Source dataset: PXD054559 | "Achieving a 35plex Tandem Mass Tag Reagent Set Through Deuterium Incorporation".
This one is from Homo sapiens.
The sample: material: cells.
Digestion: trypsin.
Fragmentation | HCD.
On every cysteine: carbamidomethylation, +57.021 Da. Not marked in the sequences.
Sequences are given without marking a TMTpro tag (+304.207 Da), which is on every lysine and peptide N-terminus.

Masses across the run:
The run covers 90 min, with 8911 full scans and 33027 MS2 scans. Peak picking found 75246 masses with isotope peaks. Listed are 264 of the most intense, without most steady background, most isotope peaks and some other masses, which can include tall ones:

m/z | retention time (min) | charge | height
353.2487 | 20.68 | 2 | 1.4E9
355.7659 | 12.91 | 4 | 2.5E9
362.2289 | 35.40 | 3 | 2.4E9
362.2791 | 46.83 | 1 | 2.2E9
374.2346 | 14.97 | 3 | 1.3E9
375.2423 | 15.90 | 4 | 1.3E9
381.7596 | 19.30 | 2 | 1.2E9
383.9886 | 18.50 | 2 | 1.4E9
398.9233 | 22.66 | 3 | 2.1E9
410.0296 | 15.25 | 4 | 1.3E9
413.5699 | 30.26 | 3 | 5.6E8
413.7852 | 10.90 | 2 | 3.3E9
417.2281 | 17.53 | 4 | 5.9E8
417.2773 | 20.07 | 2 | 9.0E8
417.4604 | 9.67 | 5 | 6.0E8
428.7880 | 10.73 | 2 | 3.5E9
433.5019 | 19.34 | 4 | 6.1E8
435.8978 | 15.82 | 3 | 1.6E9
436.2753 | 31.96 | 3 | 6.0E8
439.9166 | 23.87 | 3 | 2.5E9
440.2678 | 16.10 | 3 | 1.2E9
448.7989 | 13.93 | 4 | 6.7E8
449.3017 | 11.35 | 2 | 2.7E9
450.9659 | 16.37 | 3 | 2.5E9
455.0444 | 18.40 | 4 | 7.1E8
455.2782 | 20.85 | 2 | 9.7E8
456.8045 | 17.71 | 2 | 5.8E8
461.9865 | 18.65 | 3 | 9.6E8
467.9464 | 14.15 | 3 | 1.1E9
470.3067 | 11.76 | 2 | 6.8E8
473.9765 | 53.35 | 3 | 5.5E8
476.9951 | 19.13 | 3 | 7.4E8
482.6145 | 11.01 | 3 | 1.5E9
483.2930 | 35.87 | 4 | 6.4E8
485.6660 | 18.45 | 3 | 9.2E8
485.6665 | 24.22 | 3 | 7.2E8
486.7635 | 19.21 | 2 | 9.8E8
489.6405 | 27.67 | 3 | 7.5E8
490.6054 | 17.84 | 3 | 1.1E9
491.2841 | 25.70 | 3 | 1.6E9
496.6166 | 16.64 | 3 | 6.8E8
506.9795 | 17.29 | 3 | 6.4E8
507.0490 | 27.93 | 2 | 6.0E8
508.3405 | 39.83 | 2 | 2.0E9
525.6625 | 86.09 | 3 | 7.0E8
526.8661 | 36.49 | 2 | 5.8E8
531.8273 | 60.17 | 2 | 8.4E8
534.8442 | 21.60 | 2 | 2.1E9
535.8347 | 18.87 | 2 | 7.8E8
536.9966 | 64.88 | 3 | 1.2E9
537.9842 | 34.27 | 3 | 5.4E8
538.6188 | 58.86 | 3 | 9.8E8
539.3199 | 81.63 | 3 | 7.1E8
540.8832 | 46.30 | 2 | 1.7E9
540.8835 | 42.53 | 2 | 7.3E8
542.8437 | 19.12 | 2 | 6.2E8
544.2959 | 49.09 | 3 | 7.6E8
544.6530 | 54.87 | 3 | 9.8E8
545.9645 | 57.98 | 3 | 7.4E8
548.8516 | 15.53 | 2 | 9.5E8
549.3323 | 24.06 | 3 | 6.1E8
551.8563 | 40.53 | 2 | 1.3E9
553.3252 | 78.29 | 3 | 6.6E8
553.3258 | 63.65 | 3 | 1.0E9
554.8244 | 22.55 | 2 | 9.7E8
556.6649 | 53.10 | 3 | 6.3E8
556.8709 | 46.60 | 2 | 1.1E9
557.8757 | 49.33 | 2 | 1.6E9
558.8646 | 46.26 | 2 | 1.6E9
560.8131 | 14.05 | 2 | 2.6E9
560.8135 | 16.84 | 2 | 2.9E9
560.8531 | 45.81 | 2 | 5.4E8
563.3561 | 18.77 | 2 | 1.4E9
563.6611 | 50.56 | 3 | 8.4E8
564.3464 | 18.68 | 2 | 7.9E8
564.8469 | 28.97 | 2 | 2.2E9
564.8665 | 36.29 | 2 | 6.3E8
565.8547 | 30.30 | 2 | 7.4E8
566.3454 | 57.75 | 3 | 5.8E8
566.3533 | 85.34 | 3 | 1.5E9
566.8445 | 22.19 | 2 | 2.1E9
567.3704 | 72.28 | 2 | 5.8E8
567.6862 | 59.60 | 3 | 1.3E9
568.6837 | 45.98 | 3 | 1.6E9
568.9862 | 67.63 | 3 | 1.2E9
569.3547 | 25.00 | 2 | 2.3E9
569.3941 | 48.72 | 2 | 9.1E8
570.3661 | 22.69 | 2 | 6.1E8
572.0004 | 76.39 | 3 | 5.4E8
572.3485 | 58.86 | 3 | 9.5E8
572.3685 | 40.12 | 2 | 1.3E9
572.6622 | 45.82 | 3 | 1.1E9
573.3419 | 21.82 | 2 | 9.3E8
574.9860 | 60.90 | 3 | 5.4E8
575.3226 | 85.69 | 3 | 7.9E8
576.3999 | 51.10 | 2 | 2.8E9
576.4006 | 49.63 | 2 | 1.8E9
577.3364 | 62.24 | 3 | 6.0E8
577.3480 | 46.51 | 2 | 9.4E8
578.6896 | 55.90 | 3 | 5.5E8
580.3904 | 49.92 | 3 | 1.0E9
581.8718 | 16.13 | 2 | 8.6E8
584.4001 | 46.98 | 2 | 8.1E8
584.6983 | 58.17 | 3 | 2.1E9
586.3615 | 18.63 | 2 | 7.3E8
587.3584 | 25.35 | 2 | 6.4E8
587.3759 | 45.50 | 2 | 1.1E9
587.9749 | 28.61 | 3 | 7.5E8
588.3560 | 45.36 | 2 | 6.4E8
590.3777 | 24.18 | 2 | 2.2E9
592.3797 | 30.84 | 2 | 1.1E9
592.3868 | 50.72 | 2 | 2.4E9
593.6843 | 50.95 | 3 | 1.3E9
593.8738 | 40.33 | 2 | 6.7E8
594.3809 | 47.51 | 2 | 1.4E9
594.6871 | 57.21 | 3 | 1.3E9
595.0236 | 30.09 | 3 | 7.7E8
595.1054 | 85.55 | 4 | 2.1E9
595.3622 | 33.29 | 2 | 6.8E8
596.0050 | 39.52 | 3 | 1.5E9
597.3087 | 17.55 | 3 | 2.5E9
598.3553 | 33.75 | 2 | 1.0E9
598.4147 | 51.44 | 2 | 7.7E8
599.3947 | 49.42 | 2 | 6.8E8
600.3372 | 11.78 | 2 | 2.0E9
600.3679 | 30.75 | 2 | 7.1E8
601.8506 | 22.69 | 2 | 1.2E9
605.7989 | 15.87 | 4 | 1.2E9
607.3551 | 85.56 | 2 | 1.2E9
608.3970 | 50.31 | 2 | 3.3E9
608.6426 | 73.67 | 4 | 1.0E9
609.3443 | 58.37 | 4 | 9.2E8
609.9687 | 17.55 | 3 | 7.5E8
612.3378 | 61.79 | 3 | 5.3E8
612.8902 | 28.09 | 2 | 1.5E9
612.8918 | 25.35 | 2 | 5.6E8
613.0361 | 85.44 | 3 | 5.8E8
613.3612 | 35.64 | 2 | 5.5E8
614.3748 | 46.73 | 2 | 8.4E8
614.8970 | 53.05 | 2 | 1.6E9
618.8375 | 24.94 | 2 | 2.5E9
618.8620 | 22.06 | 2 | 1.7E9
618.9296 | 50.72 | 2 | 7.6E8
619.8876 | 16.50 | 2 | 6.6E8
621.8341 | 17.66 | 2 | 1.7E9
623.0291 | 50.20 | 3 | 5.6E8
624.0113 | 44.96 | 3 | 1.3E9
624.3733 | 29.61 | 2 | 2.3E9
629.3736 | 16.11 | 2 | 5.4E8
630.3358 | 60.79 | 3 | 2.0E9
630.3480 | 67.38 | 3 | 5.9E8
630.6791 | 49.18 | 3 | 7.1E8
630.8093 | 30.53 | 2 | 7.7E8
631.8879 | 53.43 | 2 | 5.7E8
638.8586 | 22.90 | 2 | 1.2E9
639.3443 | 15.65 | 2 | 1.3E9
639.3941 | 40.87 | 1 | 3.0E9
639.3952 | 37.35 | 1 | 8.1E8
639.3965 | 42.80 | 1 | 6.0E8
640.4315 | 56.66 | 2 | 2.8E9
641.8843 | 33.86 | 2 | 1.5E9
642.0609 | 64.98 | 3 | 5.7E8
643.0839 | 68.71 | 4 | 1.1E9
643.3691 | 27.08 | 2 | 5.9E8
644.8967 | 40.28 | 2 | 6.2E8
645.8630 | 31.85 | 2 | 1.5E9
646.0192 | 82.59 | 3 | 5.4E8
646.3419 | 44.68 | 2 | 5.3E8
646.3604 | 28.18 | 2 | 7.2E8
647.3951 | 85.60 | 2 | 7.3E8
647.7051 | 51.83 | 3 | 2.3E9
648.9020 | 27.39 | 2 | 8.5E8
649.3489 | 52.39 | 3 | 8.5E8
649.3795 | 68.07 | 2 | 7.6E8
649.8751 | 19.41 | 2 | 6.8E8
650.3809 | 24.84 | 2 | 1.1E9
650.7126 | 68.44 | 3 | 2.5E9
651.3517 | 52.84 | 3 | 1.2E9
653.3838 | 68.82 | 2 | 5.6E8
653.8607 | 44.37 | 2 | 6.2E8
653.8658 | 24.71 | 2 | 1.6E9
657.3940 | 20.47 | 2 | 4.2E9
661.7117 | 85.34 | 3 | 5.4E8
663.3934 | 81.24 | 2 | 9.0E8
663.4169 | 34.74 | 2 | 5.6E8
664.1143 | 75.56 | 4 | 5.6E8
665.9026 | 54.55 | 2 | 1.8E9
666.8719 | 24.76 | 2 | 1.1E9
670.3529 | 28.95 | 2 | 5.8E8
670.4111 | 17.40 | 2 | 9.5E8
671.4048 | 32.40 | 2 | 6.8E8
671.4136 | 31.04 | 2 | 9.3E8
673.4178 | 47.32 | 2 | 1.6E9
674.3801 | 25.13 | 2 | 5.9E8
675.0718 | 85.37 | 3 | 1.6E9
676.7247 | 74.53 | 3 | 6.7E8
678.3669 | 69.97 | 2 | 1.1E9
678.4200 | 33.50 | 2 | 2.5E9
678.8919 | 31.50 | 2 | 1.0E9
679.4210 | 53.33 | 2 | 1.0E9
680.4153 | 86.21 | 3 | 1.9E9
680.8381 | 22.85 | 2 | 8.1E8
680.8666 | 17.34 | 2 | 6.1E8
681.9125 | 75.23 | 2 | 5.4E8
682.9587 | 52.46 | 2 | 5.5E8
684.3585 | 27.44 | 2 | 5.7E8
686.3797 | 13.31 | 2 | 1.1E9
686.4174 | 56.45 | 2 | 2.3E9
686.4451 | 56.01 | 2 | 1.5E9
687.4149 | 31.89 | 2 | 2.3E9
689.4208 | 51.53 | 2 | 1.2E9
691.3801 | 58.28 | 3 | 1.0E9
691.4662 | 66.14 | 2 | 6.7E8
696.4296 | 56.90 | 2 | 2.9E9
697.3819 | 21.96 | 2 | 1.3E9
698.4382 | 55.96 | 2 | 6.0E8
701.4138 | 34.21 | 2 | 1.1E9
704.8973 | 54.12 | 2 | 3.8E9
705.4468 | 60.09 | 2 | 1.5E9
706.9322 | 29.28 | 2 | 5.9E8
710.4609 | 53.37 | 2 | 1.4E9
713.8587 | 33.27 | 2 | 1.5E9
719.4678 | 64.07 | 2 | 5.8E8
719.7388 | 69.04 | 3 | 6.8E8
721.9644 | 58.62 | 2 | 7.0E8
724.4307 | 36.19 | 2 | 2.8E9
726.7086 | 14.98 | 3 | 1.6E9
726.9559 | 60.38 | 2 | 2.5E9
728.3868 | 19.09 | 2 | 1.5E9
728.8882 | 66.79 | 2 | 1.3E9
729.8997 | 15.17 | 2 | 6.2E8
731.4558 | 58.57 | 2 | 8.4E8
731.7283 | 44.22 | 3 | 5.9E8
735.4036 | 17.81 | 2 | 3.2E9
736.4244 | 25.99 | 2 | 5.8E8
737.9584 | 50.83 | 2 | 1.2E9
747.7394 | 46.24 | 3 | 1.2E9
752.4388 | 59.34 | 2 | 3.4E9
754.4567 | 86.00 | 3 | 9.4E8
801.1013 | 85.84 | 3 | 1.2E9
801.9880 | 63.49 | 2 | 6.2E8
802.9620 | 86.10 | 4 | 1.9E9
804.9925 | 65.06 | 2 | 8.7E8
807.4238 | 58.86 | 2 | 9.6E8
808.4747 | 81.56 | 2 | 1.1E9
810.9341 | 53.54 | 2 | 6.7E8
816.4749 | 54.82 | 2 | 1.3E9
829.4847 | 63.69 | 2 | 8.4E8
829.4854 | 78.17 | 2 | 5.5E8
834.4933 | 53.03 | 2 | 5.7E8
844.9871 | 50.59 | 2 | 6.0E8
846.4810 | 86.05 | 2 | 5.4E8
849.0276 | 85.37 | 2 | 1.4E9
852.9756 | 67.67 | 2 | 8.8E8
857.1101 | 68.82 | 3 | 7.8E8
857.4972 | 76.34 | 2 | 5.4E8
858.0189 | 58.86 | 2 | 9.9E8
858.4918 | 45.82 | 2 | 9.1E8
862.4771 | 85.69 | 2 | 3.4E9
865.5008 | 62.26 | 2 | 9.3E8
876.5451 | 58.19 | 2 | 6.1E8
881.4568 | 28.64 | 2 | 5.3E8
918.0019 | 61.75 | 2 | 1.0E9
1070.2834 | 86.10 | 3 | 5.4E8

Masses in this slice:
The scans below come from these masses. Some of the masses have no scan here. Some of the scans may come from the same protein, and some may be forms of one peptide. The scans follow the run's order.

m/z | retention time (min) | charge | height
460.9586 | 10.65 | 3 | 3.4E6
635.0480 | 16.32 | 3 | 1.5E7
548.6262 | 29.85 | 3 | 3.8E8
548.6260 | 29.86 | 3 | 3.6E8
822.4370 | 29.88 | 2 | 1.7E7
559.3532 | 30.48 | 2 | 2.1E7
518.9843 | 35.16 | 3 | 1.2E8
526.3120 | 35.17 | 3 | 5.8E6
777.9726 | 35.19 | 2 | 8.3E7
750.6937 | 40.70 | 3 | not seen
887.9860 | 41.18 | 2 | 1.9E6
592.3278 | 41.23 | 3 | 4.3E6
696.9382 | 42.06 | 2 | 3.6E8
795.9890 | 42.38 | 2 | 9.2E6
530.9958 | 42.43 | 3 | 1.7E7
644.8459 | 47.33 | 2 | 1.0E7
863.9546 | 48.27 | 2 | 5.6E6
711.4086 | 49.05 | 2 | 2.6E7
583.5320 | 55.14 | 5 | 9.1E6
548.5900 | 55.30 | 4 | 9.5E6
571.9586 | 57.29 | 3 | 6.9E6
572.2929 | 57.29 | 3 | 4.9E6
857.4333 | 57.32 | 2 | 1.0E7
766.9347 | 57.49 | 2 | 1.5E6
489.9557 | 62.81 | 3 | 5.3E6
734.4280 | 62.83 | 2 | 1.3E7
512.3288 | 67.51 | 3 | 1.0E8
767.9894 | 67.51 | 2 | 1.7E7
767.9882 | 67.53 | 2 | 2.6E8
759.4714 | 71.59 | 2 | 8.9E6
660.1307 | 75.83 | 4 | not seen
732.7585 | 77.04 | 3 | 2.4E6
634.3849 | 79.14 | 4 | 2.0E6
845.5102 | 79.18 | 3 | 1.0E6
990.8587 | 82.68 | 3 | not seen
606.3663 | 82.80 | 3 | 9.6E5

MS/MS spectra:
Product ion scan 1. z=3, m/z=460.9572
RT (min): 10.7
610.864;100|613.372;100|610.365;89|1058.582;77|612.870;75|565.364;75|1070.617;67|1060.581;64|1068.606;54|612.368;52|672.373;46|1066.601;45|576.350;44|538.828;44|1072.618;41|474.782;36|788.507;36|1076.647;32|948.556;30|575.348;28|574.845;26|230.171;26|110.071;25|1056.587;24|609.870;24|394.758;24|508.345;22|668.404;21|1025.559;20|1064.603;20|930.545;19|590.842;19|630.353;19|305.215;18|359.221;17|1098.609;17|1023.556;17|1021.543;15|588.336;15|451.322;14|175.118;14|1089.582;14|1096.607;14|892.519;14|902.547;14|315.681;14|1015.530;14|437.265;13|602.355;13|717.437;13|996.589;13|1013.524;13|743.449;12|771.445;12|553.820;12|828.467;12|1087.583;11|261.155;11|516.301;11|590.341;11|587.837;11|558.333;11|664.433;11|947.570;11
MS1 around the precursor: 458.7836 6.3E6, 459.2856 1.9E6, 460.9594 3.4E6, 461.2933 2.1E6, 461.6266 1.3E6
Matches: unknown

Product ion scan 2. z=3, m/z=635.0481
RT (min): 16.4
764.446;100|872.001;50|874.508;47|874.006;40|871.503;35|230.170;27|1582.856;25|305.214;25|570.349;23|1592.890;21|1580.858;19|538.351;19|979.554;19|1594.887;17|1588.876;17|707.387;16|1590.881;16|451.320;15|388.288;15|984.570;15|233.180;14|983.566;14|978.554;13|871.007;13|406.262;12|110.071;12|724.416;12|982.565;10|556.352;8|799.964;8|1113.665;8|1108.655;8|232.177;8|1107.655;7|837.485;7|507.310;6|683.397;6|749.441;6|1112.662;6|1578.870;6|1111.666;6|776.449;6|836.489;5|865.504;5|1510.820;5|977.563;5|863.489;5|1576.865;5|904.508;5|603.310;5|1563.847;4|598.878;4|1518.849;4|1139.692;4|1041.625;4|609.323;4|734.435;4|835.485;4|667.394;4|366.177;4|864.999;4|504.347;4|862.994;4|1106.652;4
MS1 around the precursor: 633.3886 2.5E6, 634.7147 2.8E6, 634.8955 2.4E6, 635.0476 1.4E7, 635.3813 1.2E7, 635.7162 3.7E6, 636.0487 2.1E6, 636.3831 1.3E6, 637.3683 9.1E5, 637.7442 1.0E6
Matches: {"TTEAKPESK": 0.99}
Protein: E3 ubiquitin-protein ligase UBR5 (UBR5, O95071)
Marked peaks: y_4 = 764.45, whole tag = 305.21, b_5 2+ = 570.35, y_2 = 538.35, b_4 = 707.39, y_1 = 451.32, b_1 = 406.26, b_2 = 507.31, b_7 2+ = 683.40, y_8 2+ = 749.44, y_5 2+ = 598.88, b_5 = 1139.69, int TEAK = 734.44, y_3 = 667.39

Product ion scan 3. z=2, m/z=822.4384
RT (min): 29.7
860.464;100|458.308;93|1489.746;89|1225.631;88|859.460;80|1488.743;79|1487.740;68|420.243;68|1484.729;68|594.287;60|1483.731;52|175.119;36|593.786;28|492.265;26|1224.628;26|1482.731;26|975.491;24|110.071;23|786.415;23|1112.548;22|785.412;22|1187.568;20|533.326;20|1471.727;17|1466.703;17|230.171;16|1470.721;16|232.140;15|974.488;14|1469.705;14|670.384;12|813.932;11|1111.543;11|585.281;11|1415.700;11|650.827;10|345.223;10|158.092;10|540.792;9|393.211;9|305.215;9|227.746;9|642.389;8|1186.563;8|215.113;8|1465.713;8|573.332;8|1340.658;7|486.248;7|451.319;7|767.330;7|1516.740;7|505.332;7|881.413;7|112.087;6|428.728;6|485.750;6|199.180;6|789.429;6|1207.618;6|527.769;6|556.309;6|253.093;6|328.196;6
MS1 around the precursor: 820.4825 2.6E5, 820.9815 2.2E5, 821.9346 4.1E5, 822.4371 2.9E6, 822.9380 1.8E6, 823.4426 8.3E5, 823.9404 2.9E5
Matches: {"DLHDANTDLIGR": 0.99}
Protein: Monocarboxylate transporter 1 (SLC16A1, P53985)
Marked peaks: y_4 = 458.31, y_8 = 859.46, b_1 = 420.24, y_1 = 175.12, b_8 2+ = 593.79, y_11 = 1224.63, immonium H = 110.07, b_4 = 785.41, b_2 = 533.33, y_2 = 232.14, y_9 = 974.49, b_3 = 670.38, y_10 = 1111.54, y_3 = 345.22, y_1-NH3 = 158.09, whole tag = 305.22, a_3 = 642.39, b_8 = 1186.56, y_2-NH3 = 215.11, y_5 = 573.33, b_6 2+ isotope = 486.25, a_2 = 505.33, immonium R-NH3 = 112.09, b_6 2+ = 485.75, y_5-NH3 = 556.31, y_3-NH3 = 328.20

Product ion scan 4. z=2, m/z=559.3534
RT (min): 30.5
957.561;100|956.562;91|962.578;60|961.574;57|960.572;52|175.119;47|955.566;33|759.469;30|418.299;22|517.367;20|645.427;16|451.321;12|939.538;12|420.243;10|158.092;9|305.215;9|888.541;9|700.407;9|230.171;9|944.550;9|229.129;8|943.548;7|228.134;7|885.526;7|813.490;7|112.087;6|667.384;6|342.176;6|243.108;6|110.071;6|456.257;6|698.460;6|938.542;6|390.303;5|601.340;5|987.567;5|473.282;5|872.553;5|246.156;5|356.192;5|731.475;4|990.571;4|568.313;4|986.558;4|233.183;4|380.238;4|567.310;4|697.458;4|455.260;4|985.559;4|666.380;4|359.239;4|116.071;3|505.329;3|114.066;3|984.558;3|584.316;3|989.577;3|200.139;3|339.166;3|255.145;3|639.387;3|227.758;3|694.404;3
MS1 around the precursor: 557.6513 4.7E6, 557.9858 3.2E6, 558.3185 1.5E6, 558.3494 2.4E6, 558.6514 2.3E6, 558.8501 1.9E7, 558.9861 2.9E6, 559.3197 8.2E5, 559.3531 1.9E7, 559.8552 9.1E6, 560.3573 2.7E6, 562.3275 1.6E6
Matches: {"LVQNIAR": 0.99}
Protein: Paired amphipathic helix protein Sin3b (SIN3B, O75182)
Marked peaks: y_1 = 175.12, b_4 = 759.47, b_1 = 418.30, b_2 = 517.37, b_3 = 645.43, y_1-NH3 = 158.09, whole tag = 305.22, y_6 = 700.41, y_2-NH3 = 229.13, immonium R-NH3 = 112.09, int VQN = 342.18, y_4-NH3 = 456.26, a_1 = 390.30, y_5 = 601.34, y_4 = 473.28, b_5 = 872.55, y_2 = 246.16, int QNI = 356.19, a_4 = 731.48, int VQNI = 455.26, y_3 = 359.24, y_5-NH3 = 584.32

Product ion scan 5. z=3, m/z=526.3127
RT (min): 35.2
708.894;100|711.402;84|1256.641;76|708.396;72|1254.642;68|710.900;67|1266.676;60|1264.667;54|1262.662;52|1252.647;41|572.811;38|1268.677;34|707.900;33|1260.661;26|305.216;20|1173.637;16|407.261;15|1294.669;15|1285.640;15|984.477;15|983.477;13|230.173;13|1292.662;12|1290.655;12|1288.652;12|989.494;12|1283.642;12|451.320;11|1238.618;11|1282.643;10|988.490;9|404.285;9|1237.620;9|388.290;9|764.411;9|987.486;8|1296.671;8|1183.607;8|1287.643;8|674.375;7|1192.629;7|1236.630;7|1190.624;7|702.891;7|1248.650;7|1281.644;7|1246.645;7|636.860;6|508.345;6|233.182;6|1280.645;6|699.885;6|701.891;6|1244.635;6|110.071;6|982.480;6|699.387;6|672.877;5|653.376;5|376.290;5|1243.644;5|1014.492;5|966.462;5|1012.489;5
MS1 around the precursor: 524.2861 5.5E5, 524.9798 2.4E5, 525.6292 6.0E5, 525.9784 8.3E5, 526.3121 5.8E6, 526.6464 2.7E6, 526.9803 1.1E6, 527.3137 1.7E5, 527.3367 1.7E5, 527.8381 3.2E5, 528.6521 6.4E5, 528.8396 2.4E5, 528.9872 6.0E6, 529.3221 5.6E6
Matches: unassigned

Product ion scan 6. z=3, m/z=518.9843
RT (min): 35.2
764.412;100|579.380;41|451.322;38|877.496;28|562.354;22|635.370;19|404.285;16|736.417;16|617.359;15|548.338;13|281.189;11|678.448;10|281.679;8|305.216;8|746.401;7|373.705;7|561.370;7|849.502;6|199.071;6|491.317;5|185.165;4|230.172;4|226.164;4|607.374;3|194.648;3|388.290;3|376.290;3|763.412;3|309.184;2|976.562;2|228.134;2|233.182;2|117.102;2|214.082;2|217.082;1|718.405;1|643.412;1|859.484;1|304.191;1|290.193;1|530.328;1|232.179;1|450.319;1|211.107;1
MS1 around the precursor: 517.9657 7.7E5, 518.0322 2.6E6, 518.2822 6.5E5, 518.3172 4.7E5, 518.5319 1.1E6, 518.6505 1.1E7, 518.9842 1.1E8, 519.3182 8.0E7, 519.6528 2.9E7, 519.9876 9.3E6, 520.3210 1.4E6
Matches: {"VSGSELVQK": 0.99}
Protein: 26S proteasome regulatory subunit 8 (PSMC5, P62195)
Marked peaks: b_5 = 764.41, y_2 = 579.38, y_1 = 451.32, b_6 = 877.50, y_2-NH3 = 562.35, b_4 = 635.37, b_1 = 404.29, a_5 = 736.42, b_4-H2O = 617.36, b_3 = 548.34, y_3 = 678.45, y_2-NH3 2+ = 281.68, whole tag = 305.22, b_5-H2O = 746.40, y_2-H2O = 561.37, a_6 = 849.50, int SE-H2O = 199.07, b_2 = 491.32, y_1 2+ = 226.16, a_4 = 607.37, a_1 = 376.29, b_7 = 976.56, int VQ = 228.13, int SE = 217.08, b_6-H2O = 859.48, y_2 2+ = 290.19, b_3-H2O = 530.33

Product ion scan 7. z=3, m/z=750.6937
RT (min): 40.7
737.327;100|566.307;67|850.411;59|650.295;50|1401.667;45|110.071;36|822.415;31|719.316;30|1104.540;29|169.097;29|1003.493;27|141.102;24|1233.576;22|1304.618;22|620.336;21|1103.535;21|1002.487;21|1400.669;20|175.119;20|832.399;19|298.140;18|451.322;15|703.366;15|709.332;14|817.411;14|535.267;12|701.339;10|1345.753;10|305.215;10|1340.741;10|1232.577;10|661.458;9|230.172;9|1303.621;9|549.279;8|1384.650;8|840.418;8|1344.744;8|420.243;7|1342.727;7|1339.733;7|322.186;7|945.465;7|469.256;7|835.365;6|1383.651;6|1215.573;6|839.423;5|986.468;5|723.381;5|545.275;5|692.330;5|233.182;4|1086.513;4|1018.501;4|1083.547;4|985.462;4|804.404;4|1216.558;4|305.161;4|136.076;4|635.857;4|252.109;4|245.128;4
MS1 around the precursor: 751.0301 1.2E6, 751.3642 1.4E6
Matches: {"DDDSLPAETGQNHPFFR": 0.99}
Protein: E3 ubiquitin-protein ligase UBR5 (UBR5, O95071)
Marked peaks: b_4 = 737.33, y_4 = 566.31, b_5 = 850.41, b_3 = 650.30, immonium H = 110.07, a_5 = 822.42, b_4-H2O = 719.32, int PA = 169.10, int PA-CO = 141.10, y_9 = 1103.54, y_8 = 1002.49, y_12 = 1400.67, y_1 = 175.12, b_5-H2O = 832.40, int PAE = 298.14, y_5 = 703.37, a_4 = 709.33, y_6 = 817.41, b_2 = 535.27, whole tag = 305.22, y_10 = 1232.58, y_11 = 1303.62, y_4-NH3 = 549.28, y_12-NH3 isotope = 1384.65, b_1 = 420.24, y_2 = 322.19, y_7 = 945.47, y_3 = 469.26, y_12-NH3 = 1383.65, y_8-NH3 isotope = 986.47, y_12-NH3 2+ = 692.33, y_9-NH3 = 1086.51, b_7 = 1018.50, y_8-NH3 = 985.46, y_2-NH3 = 305.16, int NH = 252.11, int PF = 245.13

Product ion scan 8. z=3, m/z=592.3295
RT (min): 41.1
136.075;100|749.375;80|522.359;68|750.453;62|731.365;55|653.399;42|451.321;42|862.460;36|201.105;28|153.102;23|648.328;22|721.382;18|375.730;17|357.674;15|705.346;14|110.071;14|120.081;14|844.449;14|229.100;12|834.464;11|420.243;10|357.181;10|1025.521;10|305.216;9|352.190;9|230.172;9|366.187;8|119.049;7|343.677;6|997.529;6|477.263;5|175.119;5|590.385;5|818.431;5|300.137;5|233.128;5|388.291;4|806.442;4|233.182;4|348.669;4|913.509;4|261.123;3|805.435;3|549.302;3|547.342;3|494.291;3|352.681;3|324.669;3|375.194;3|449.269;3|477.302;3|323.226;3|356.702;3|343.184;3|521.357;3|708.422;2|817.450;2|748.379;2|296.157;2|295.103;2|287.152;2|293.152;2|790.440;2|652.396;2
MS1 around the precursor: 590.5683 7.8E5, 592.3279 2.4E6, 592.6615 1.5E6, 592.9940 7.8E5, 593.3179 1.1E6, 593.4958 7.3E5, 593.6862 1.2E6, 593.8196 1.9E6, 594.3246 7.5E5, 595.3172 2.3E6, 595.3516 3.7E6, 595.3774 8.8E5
Matches: {"DGNGTIYPMAK": 0.99}
Protein: E3 ubiquitin-protein ligase UBR5 (UBR5, O95071)
Marked peaks: immonium Y = 136.08, b_5 = 749.38, y_2 = 522.36, y_4 = 750.45, b_5-H2O = 731.37, y_3 = 653.40, y_1 = 451.32, b_6 = 862.46, int PM-CO = 201.11, b_4 = 648.33, a_5 = 721.38, y_4 2+ = 375.73, b_6-H2O = 844.45, int PM = 229.10, a_6 = 834.46, b_1 = 420.24, b_7 = 1025.52, whole tag = 305.22, a_7 = 997.53, b_2 = 477.26, int PMA = 300.14, int YP-CO = 233.13, y_5 = 913.51, int YP = 261.12, a_2 = 449.27

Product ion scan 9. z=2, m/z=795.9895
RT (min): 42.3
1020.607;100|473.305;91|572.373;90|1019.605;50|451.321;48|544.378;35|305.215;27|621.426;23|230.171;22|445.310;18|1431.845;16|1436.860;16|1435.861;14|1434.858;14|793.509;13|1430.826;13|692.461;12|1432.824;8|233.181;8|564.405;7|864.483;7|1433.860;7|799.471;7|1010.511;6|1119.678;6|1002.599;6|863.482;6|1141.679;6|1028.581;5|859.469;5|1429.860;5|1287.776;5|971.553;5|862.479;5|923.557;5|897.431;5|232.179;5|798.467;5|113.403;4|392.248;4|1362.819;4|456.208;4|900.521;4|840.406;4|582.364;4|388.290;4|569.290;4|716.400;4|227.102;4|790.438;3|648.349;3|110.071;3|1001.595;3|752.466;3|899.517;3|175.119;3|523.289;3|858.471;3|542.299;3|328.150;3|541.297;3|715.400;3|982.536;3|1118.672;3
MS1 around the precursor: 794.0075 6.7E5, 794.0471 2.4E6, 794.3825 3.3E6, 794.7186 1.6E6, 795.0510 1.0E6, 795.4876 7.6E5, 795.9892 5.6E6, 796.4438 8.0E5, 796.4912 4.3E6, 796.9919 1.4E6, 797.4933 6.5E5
Matches: {"PAVPETAGIK": 0.99}
Protein: DNA methyltransferase 1-associated protein 1 (DMAP1, Q9NPF5)
Marked peaks: b_2 = 473.31, b_3 = 572.37, y_7 = 1019.61, y_1 = 451.32, a_3 = 544.38, whole tag = 305.22, y_3 = 621.43, a_2 = 445.31, y_5 = 793.51, y_4 = 692.46, y_2 = 564.41, b_5 = 798.47, int PETAG = 456.21, int PETAGI = 569.29, int PE = 227.10, y_7-H2O = 1001.60, b_6 = 899.52, int PET = 328.15, y_8 = 1118.67

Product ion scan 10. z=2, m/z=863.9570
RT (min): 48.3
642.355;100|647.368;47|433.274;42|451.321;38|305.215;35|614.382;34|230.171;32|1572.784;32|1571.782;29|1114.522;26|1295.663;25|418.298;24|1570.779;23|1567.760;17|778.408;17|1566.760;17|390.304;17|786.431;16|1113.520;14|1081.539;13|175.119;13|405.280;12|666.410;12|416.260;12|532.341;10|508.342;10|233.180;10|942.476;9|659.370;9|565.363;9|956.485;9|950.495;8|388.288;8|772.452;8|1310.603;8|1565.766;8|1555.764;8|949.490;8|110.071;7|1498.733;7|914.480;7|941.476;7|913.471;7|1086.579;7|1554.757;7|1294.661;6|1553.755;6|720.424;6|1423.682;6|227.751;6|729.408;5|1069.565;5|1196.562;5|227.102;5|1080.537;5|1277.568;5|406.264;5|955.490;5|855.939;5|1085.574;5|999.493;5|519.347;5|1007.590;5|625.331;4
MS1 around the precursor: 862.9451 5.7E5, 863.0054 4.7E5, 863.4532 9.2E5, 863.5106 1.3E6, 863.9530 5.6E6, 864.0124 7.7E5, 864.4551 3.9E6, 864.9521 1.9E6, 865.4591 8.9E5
Matches: {"LNDMYGDYK": 0.90}
Protein: Monocarboxylate transporter 1 (SLC16A1, P53985)
Marked peaks: b_3 = 647.37, y_1 = 451.32, whole tag = 305.22, y_2 = 614.38, b_1 = 418.30, b_4 = 778.41, a_1 = 390.30, y_4 = 786.43, b_7 = 1113.52, b_2 = 532.34, y_5 isotope = 950.50, y_5 = 949.49, a_5 isotope = 914.48, b_5 = 941.48, a_5 = 913.47, y_3 = 729.41, y_6 = 1080.54

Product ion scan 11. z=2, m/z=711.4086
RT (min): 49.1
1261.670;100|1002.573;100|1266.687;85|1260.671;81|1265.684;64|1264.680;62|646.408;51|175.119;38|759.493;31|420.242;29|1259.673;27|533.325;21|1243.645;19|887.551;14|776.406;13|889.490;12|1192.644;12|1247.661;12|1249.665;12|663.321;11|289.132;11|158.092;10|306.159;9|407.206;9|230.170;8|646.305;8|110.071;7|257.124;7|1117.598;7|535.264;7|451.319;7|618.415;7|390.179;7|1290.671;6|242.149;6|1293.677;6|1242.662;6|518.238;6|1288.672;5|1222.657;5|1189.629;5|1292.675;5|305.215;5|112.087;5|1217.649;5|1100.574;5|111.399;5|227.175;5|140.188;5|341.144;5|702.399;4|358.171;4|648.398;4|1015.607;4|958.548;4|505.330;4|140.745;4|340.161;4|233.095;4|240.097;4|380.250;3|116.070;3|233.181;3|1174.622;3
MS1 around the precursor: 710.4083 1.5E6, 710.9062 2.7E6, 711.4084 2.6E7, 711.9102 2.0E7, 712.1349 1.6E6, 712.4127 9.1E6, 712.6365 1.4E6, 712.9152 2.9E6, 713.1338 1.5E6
Matches: {"DLLIQQTMR": 0.99}
Protein: E3 ubiquitin-protein ligase UBR5 (UBR5, O95071)
Marked peaks: y_8 = 1002.57, b_3 = 646.41, y_1 = 175.12, b_4 = 759.49, b_1 = 420.24, b_2 = 533.33, b_5 = 887.55, y_6 = 776.41, y_7 = 889.49, y_5 = 663.32, y_2-NH3 = 289.13, y_1-NH3 = 158.09, y_2 = 306.16, y_3 = 407.21, y_4 = 535.26, a_3 = 618.42, y_3-NH3 = 390.18, y_4-NH3 = 518.24, whole tag = 305.22, immonium R-NH3 = 112.09, p-H2O 2+ = 702.40, int QQT = 358.17, b_6 = 1015.61, a_2 = 505.33, int QQT-H2O = 340.16

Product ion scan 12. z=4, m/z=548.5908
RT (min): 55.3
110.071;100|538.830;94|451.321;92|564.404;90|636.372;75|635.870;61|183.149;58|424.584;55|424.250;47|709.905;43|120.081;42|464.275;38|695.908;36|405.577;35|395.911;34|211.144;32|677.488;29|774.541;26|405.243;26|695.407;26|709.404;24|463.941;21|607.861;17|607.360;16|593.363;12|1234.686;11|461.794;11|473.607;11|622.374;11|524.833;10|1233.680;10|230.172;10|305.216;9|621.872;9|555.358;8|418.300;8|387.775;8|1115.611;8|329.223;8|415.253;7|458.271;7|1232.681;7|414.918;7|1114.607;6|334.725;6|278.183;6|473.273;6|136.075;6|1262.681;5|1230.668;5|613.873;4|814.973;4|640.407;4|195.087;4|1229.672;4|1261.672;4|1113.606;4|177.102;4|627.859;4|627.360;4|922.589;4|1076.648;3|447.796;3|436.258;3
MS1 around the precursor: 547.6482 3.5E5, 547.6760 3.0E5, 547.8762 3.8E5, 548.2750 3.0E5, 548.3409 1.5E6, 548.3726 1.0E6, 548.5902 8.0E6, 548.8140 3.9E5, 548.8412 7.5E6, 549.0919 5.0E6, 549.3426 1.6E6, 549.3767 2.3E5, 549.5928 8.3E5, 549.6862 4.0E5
Matches: {"PVRPPAPGHGFPLIK": 0.99}
Protein: MICAL-like protein 1 (MICALL1, Q8N3F8)
Marked peaks: immonium H = 110.07, b_8 2+ = 538.83, y_1 = 451.32, y_2 = 564.40, b_10 2+ isotope = 636.37, b_10 2+ = 635.87, int PL-CO = 183.15, b_10 3+ isotope = 424.58, b_10 3+ = 424.25, immonium F = 120.08, b_9 3+ isotope = 405.58, int PL = 211.14, y_3 = 677.49, y_4 = 774.54, b_9 3+ = 405.24, b_11 2+ = 709.40, b_9 2+ isotope = 607.86, b_9 2+ = 607.36, b_6 2+ = 461.79, whole tag = 305.22, y_4 2+ = 387.78, b_3 2+ = 329.22, b_11 3+ = 473.27, b_3-NH3 = 640.41, int GH = 195.09, b_10-NH3 2+ isotope = 627.86, b_10-NH3 2+ = 627.36, b_6 = 922.59, b_8 = 1076.65

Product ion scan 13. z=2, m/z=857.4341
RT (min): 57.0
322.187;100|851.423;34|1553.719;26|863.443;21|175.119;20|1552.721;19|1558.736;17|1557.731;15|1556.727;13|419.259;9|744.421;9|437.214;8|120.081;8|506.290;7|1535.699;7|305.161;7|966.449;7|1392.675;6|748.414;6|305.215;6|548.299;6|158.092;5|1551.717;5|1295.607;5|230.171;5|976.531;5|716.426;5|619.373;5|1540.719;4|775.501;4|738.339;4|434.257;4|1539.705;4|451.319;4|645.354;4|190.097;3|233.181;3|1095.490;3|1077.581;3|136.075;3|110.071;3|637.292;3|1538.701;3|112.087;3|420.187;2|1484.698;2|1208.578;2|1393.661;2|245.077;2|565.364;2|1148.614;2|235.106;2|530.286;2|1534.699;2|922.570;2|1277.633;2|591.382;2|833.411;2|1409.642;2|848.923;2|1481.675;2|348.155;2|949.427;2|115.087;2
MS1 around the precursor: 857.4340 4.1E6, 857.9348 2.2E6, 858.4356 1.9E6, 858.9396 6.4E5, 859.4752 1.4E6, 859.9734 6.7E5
Matches: {"NSLEDLTAEDFR": 0.99}
Protein: E3 ubiquitin-protein ligase UBR5 (UBR5, O95071)
Marked peaks: y_2 = 322.19, y_7 = 851.42, b_5 = 863.44, y_1 = 175.12, b_1 = 419.26, y_3 = 437.21, immonium F = 120.08, b_2 = 506.29, y_2-NH3 = 305.16, y_8 = 966.45, b_10 = 1392.68, b_4 = 748.41, whole tag = 305.22, y_1-NH3 = 158.09, y_11 = 1295.61, b_6 = 976.53, b_3 = 619.37, y_6 = 738.34, y_9 = 1095.49, b_7 = 1077.58, y_5 = 637.29, immonium R-NH3 = 112.09, y_3-NH3 = 420.19, y_10 = 1208.58, int ED = 245.08, b_8 = 1148.61, a_3 = 591.38, y_7-H2O = 833.41, p-NH3 2+ = 848.92, y_8-NH3 = 949.43

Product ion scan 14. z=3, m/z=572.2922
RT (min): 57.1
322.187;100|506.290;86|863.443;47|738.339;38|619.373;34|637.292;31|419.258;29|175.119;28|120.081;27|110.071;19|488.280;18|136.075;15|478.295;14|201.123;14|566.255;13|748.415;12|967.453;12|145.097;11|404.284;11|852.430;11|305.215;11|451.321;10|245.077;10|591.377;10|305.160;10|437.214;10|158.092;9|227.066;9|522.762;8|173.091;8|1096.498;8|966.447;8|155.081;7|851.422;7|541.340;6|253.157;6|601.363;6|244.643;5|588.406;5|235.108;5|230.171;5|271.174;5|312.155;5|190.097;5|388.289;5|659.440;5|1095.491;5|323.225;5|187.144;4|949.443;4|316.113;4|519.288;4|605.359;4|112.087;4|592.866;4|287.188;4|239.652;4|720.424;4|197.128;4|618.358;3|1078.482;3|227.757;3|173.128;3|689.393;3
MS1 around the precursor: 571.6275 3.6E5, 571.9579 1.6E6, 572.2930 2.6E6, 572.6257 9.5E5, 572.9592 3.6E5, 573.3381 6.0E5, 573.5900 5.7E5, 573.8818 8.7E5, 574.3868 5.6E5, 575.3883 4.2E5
Matches: {"NSLEDLTAEDFR with an M+1 precursor": 0.99}
Protein: E3 ubiquitin-protein ligase UBR5 (UBR5, O95071)
Marked peaks: y_2 = 322.19, b_2 = 506.29, b_5 = 863.44, y_6 = 738.34, b_3 = 619.37, y_5 = 637.29, b_1 = 419.26, y_1 = 175.12, immonium F = 120.08, b_2-H2O = 488.28, a_2 = 478.30, int SL = 201.12, y_4 = 566.26, b_4 = 748.42, y_8 isotope = 967.45, int TA-CO = 145.10, y_7 isotope = 852.43, whole tag = 305.22, int ED = 245.08, a_3 = 591.38, y_2-NH3 = 305.16, y_3 = 437.21, y_1-NH3 = 158.09, int ED-H2O = 227.07, int TA = 173.09, y_9 isotope = 1096.50, y_8 = 966.45, int TA-H2O = 155.08, y_7 = 851.42, b_3-H2O = 601.36, y_9 = 1095.49, int AED = 316.11, immonium R-NH3 = 112.09, a_4 = 720.42, int SL-CO = 173.13

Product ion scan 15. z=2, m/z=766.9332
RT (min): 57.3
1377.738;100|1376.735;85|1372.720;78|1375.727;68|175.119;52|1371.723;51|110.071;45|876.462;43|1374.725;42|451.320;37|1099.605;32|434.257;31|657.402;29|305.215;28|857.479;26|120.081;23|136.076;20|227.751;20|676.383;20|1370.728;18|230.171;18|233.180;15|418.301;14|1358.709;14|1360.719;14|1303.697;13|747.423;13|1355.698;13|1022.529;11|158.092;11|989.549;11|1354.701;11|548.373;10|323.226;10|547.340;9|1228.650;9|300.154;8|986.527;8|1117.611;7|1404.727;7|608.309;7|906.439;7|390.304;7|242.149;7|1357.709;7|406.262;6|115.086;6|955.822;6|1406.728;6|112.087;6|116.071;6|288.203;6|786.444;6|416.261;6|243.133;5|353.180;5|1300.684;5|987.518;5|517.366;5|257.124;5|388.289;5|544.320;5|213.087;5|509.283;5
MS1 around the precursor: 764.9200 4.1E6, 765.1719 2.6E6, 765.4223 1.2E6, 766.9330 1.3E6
Matches: {"ELEAEIQQLR": 0.99}
Protein: Protein diaphanous homolog 2 (DIAPH2, O60879)
Marked peaks: y_1 = 175.12, b_5 = 876.46, y_9 = 1099.61, b_1 = 434.26, y_5 = 657.40, whole tag = 305.22, y_7 = 857.48, b_3 = 676.38, b_4 = 747.42, y_1-NH3 = 158.09, b_6 = 989.55, b_2 = 547.34, b_8-NH3 = 1228.65, y_8 = 986.53, b_7 = 1117.61, a_1 = 406.26, immonium R-NH3 = 112.09, y_2 = 288.20, y_6 = 786.44, y_3 = 416.26, y_4 = 544.32

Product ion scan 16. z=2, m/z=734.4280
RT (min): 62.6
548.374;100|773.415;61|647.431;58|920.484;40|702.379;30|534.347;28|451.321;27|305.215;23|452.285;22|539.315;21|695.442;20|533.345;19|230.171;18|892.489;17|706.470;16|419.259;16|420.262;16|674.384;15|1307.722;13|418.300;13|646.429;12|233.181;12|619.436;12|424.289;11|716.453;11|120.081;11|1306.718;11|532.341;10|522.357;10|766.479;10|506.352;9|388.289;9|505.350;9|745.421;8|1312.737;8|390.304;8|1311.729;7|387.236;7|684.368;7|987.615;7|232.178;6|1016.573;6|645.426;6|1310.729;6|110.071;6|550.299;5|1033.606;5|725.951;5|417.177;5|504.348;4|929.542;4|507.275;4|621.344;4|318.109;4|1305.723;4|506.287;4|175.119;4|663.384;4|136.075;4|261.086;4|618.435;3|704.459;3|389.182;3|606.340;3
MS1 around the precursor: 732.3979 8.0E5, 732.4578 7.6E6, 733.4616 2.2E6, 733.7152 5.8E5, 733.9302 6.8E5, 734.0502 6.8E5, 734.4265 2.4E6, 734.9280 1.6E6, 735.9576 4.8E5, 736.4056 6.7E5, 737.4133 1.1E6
Matches: {"FSYAFPK": 0.99}
Protein: Monocarboxylate transporter 1 (SLC16A1, P53985) (or a close relative)
Marked peaks: y_2 = 548.37, b_4 = 773.42, b_5 = 920.48, b_3 = 702.38, y_1 = 451.32, whole tag = 305.22, b_1 = 452.29, b_2 = 539.32, y_3 = 695.44, a_5 = 892.49, a_3 = 674.38, a_1 = 424.29, immonium F = 120.08, y_4 = 766.48, a_4 = 745.42, b_3-H2O = 684.37, y_6 = 1016.57, y_5 = 929.54, immonium Y = 136.08

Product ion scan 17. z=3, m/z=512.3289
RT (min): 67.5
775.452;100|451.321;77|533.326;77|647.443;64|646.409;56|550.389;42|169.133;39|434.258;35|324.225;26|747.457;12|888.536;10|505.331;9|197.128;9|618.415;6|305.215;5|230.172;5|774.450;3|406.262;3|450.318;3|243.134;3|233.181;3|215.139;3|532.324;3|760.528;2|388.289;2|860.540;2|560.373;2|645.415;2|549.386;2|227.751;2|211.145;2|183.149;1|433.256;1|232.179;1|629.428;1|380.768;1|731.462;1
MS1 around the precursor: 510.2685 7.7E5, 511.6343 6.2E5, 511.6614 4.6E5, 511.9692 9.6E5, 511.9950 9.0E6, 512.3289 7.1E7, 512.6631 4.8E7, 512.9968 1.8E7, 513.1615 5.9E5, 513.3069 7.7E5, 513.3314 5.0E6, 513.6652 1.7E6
Matches: {"EVIELPVK": 0.99}
Protein: 26S proteasome regulatory subunit 8 (PSMC5, P62195)
Marked peaks: b_4 = 775.45, y_1 = 451.32, b_2 = 533.33, y_3 = 647.44, b_3 = 646.41, y_2 = 550.39, int PV-CO = 169.13, b_1 = 434.26, y_3 2+ = 324.23, a_4 = 747.46, b_5 = 888.54, a_2 = 505.33, int PV = 197.13, a_3 = 618.42, whole tag = 305.22, a_1 = 406.26, int IE = 243.13, int IE-CO = 215.14, y_4 = 760.53, a_5 = 860.54, int LP = 211.15, int LP-CO = 183.15, y_3-H2O = 629.43, y_4 2+ = 380.77

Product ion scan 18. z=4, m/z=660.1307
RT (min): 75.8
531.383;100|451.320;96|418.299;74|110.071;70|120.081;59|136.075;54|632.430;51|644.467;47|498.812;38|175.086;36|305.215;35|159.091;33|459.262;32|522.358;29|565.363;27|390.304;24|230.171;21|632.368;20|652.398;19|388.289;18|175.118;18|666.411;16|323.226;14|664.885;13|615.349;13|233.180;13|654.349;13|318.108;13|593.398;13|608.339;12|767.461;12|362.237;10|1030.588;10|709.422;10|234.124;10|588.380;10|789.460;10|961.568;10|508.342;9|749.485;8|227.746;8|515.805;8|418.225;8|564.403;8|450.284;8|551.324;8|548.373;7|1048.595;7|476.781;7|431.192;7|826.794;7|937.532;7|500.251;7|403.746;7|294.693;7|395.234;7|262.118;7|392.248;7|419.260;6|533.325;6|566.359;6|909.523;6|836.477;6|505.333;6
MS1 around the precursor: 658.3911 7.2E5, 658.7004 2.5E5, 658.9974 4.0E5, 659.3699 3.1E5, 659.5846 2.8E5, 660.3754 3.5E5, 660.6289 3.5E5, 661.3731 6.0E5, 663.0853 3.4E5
Matches: {"SIFHQLANLPTDPPTIHK": 0.99}
Protein: Protein HID1 (HID1, Q8IV36)
Marked peaks: y_1 = 451.32, immonium H = 110.07, immonium F = 120.08, y_6 2+ = 498.81, whole tag = 305.22, b_5 2+ = 459.26, b_3 = 652.40, b_9 2+ = 664.89, b_8 2+ = 608.34, y_2 = 588.38, b_4 = 789.46, b_6 2+ = 515.81, y_5 2+ = 450.28, b_7 2+ = 551.32, y_2 2+ = 294.69, b_4 2+ = 395.23, b_1 = 392.25, b_2 = 505.33

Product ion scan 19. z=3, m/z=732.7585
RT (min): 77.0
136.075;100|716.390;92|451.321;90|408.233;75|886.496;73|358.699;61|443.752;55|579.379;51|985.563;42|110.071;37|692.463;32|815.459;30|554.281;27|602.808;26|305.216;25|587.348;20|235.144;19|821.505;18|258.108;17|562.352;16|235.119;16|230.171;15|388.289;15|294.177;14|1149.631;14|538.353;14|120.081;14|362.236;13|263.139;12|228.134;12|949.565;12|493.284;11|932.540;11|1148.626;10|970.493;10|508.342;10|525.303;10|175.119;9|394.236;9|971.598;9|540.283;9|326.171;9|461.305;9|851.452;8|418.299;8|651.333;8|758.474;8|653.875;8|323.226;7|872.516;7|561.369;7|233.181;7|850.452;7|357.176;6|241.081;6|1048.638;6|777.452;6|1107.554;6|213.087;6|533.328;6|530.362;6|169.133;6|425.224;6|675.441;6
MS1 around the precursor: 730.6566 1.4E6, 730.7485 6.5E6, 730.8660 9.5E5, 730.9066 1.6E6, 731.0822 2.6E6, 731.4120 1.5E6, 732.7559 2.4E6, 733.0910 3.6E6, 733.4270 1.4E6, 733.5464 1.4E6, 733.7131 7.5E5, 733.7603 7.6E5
Matches: {"GPQEVAVYVQELQK": 0.99}
Protein: Early endosome antigen 1 (EEA1, Q15075)
Marked peaks: immonium Y = 136.08, b_4 = 716.39, y_1 = 451.32, b_6 = 886.50, y_2 = 579.38, b_7 = 985.56, y_3 = 692.46, b_5 = 815.46, whole tag = 305.22, b_3 = 587.35, int VY-CO = 235.14, y_4 = 821.51, int QE = 258.11, y_2-NH3 = 562.35, b_1 = 362.24, int VY = 263.14, int VQ = 228.13, y_5 = 949.57, y_5-NH3 = 932.54, b_8 = 1148.63, y_2-H2O = 561.37, int QEV = 357.18, y_6 = 1048.64, y_3-NH3 = 675.44

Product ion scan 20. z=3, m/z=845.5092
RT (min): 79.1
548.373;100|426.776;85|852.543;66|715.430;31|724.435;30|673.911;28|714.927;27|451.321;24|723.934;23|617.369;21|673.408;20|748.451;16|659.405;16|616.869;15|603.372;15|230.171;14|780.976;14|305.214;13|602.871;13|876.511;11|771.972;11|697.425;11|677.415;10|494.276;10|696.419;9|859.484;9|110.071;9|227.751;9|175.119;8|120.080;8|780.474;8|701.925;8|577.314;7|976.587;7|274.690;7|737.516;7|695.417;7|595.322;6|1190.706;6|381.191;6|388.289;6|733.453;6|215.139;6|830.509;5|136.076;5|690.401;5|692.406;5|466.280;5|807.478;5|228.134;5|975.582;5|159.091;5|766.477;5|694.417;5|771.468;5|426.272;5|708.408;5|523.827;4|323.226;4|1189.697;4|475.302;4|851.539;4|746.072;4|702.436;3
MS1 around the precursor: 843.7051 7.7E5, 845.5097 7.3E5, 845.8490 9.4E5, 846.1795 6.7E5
Matches: {"KDPPWITLVQAEPK": 0.99}
Protein: MICAL-like protein 1 (MICALL1, Q8N3F8)
Marked peaks: y_2 = 548.37, b_2 2+ = 426.78, b_2 = 852.54, b_7-H2O 2+ isotope = 715.43, b_7 2+ isotope = 724.44, b_6 2+ isotope = 673.91, b_7-H2O 2+ = 714.93, y_1 = 451.32, b_7 2+ = 723.93, b_5 2+ isotope = 617.37, b_6 2+ = 673.41, y_4 = 748.45, y_3-H2O = 659.41, b_5 2+ = 616.87, b_8 2+ isotope = 780.98, whole tag = 305.21, y_5 = 876.51, y_3 = 677.42, int PPWI = 494.28, y_5-NH3 = 859.48, b_8 2+ = 780.47, y_2 2+ = 274.69, b_1 = 737.52, int PPWIT = 595.32, int PPW = 381.19, int IT = 215.14, int VQ = 228.13, y_6 = 975.58, immonium W = 159.09, b_8-H2O 2+ = 771.47, int PPWITL = 708.41, b_4 2+ = 523.83, b_3 2+ = 475.30

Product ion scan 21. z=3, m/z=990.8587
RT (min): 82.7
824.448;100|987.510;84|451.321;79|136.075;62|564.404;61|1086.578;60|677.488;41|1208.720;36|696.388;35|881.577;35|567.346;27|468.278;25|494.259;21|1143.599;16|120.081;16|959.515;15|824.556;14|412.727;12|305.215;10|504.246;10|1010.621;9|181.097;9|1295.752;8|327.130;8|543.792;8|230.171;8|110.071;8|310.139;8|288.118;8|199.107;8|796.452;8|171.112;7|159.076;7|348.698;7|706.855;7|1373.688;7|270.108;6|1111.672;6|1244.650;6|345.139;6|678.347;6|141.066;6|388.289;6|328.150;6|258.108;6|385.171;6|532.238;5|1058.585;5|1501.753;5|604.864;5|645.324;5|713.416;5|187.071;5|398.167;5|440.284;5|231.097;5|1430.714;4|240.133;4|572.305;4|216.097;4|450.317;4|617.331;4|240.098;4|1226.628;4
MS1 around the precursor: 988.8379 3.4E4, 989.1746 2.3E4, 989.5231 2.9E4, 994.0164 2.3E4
Matches: {"YVEQYVGTEGASSSPTEGFLLK": 0.99}
Protein: Paired amphipathic helix protein Sin3b (SIN3B, O75182)
Marked peaks: b_4 = 824.45, b_5 = 987.51, y_1 = 451.32, immonium Y = 136.08, y_2 = 564.40, b_6 = 1086.58, y_3 = 677.49, y_8 = 1208.72, b_3 = 696.39, y_5 = 881.58, b_2 = 567.35, b_1 = 468.28, b_7 = 1143.60, immonium F = 120.08, a_5 = 959.52, y_4 = 824.56, whole tag = 305.22, y_6 = 1010.62, int PT-H2O = 181.10, y_9 = 1295.75, int PTE-H2O = 310.14, int GTE = 288.12, int PT = 199.11, a_4 = 796.45, int PT-CO = 171.11, int GT = 159.08, b_9 = 1373.69, int GTE-H2O = 270.11, y_7 = 1111.67, b_8 = 1244.65, int GTEG = 345.14, int GT-H2O = 141.07, int PTE = 328.15, int EQ = 258.11, int PTEG = 385.17, int PTEGF = 532.24, a_6 = 1058.59, b_11 = 1501.75, y_8 2+ = 604.86, int PTEGFL = 645.32, int EG = 187.07, a_1 = 440.28, int TE = 231.10, b_10 = 1430.71, int GAS = 216.10, int EQ-H2O = 240.10, b_8-H2O = 1226.63

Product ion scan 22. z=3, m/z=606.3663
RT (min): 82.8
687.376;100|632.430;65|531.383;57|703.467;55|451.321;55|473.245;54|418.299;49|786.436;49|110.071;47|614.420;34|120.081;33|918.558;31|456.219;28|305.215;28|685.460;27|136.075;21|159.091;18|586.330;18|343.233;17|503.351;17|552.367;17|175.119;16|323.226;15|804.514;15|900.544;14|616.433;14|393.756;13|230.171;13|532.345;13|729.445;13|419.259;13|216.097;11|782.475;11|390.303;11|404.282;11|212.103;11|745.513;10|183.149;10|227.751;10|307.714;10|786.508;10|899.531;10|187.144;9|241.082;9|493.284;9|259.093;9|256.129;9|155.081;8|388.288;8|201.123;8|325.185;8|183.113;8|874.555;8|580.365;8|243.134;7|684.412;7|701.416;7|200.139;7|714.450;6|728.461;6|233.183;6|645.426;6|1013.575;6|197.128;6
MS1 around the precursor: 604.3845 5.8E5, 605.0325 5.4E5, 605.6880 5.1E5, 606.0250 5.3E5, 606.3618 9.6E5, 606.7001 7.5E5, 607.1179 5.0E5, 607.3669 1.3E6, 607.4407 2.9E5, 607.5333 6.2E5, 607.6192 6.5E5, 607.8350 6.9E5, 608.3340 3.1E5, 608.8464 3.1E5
Matches: {"LLTATNLVTLPNSR": 0.99}
Protein: E3 ubiquitin-protein ligase UBR5 (UBR5, O95071)
Marked peaks: y_6 = 687.38, b_3 = 632.43, b_2 = 531.38, b_4 = 703.47, y_4 = 473.25, b_1 = 418.30, b_3-H2O = 614.42, b_6 = 918.56, y_4-NH3 = 456.22, whole tag = 305.22, b_4-H2O = 685.46, y_5 = 586.33, y_1 = 175.12, b_5 = 804.51, b_6-H2O = 900.54, int TN = 216.10, a_1 = 390.30, int PN = 212.10, b_5-H2O = 786.51, y_8 = 899.53, int VT = 201.12, int LPN = 325.19, int VT-H2O = 183.11, y_9 = 1013.58

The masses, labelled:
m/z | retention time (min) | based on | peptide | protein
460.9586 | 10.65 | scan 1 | unassigned | -
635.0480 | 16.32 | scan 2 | TTEAKPESK | UBR5
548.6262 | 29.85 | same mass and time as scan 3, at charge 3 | DLHDANTDLIGR | SLC16A1
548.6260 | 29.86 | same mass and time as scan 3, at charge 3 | DLHDANTDLIGR | SLC16A1
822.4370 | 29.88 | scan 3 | DLHDANTDLIGR | SLC16A1
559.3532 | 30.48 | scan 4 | LVQNIAR | SIN3B
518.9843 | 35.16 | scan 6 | VSGSELVQK | PSMC5
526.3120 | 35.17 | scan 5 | unassigned | -
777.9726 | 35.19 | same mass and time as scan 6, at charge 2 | VSGSELVQK | PSMC5
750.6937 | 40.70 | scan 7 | DDDSLPAETGQNHPFFR | UBR5
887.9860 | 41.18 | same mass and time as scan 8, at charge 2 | DGNGTIYPMAK | UBR5
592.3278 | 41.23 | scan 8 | DGNGTIYPMAK | UBR5
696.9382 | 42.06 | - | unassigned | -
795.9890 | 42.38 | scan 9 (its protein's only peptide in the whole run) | PAVPETAGIK | DMAP1 (rests on one peptide)
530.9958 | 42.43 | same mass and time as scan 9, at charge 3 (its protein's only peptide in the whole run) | PAVPETAGIK | DMAP1 (rests on one peptide)
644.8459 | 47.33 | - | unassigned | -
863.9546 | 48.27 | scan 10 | LNDMYGDYK | SLC16A1
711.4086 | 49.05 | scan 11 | DLLIQQTMR | UBR5
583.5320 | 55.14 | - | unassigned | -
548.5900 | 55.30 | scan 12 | PVRPPAPGHGFPLIK | MICALL1
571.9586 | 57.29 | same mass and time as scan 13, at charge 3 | NSLEDLTAEDFR | UBR5
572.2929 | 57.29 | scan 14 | NSLEDLTAEDFR with an M+1 precursor | UBR5
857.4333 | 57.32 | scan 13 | NSLEDLTAEDFR | UBR5
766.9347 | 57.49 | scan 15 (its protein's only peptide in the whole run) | ELEAEIQQLR | DIAPH2 (rests on one peptide)
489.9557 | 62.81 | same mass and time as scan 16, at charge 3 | FSYAFPK | SLC16A1 (or a close relative)
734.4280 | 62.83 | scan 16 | FSYAFPK | SLC16A1 (or a close relative)
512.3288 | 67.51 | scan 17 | EVIELPVK | PSMC5
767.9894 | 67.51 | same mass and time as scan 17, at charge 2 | EVIELPVK | PSMC5
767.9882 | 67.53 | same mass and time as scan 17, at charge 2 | EVIELPVK | PSMC5
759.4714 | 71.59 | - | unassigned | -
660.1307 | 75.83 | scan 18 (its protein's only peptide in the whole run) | SIFHQLANLPTDPPTIHK | HID1 (rests on one peptide)
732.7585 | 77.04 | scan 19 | GPQEVAVYVQELQK | EEA1
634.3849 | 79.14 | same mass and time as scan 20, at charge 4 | KDPPWITLVQAEPK | MICALL1
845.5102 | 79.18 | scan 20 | KDPPWITLVQAEPK | MICALL1
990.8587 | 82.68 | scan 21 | YVEQYVGTEGASSSPTEGFLLK | SIN3B
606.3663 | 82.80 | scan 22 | LLTATNLVTLPNSR | UBR5

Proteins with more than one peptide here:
- Scans 2, 7, 8, 11, 13, 14 and 22: 6 peptides of E3 ubiquitin-protein ligase UBR5 (UBR5, O95071). These scans cover residues 591-599, 814-824, 1258-1271, 2008-2024, 2249-2257 and 2665-2676 of its 2799 residues.
- Scans 3, 10 and 16: 3 peptides of Monocarboxylate transporter 1 (SLC16A1, P53985). These scans cover residues 32-38, 225-236 and 412-420 of its 500 residues. 1 of the peptides could also come from a close relative.
- Scans 4 and 21: 2 peptides of Paired amphipathic helix protein Sin3b (SIN3B, O75182). These scans cover residues 889-895 and 990-1011 of its 1162 residues.
- Scans 6 and 17: 2 peptides of 26S proteasome regulatory subunit 8 (PSMC5, P62195). These scans cover residues 163-170 and 214-222 of its 406 residues.
- Scans 12 and 20: 2 peptides of MICAL-like protein 1 (MICALL1, Q8N3F8). These scans cover residues 367-380 and 656-670 of its 863 residues.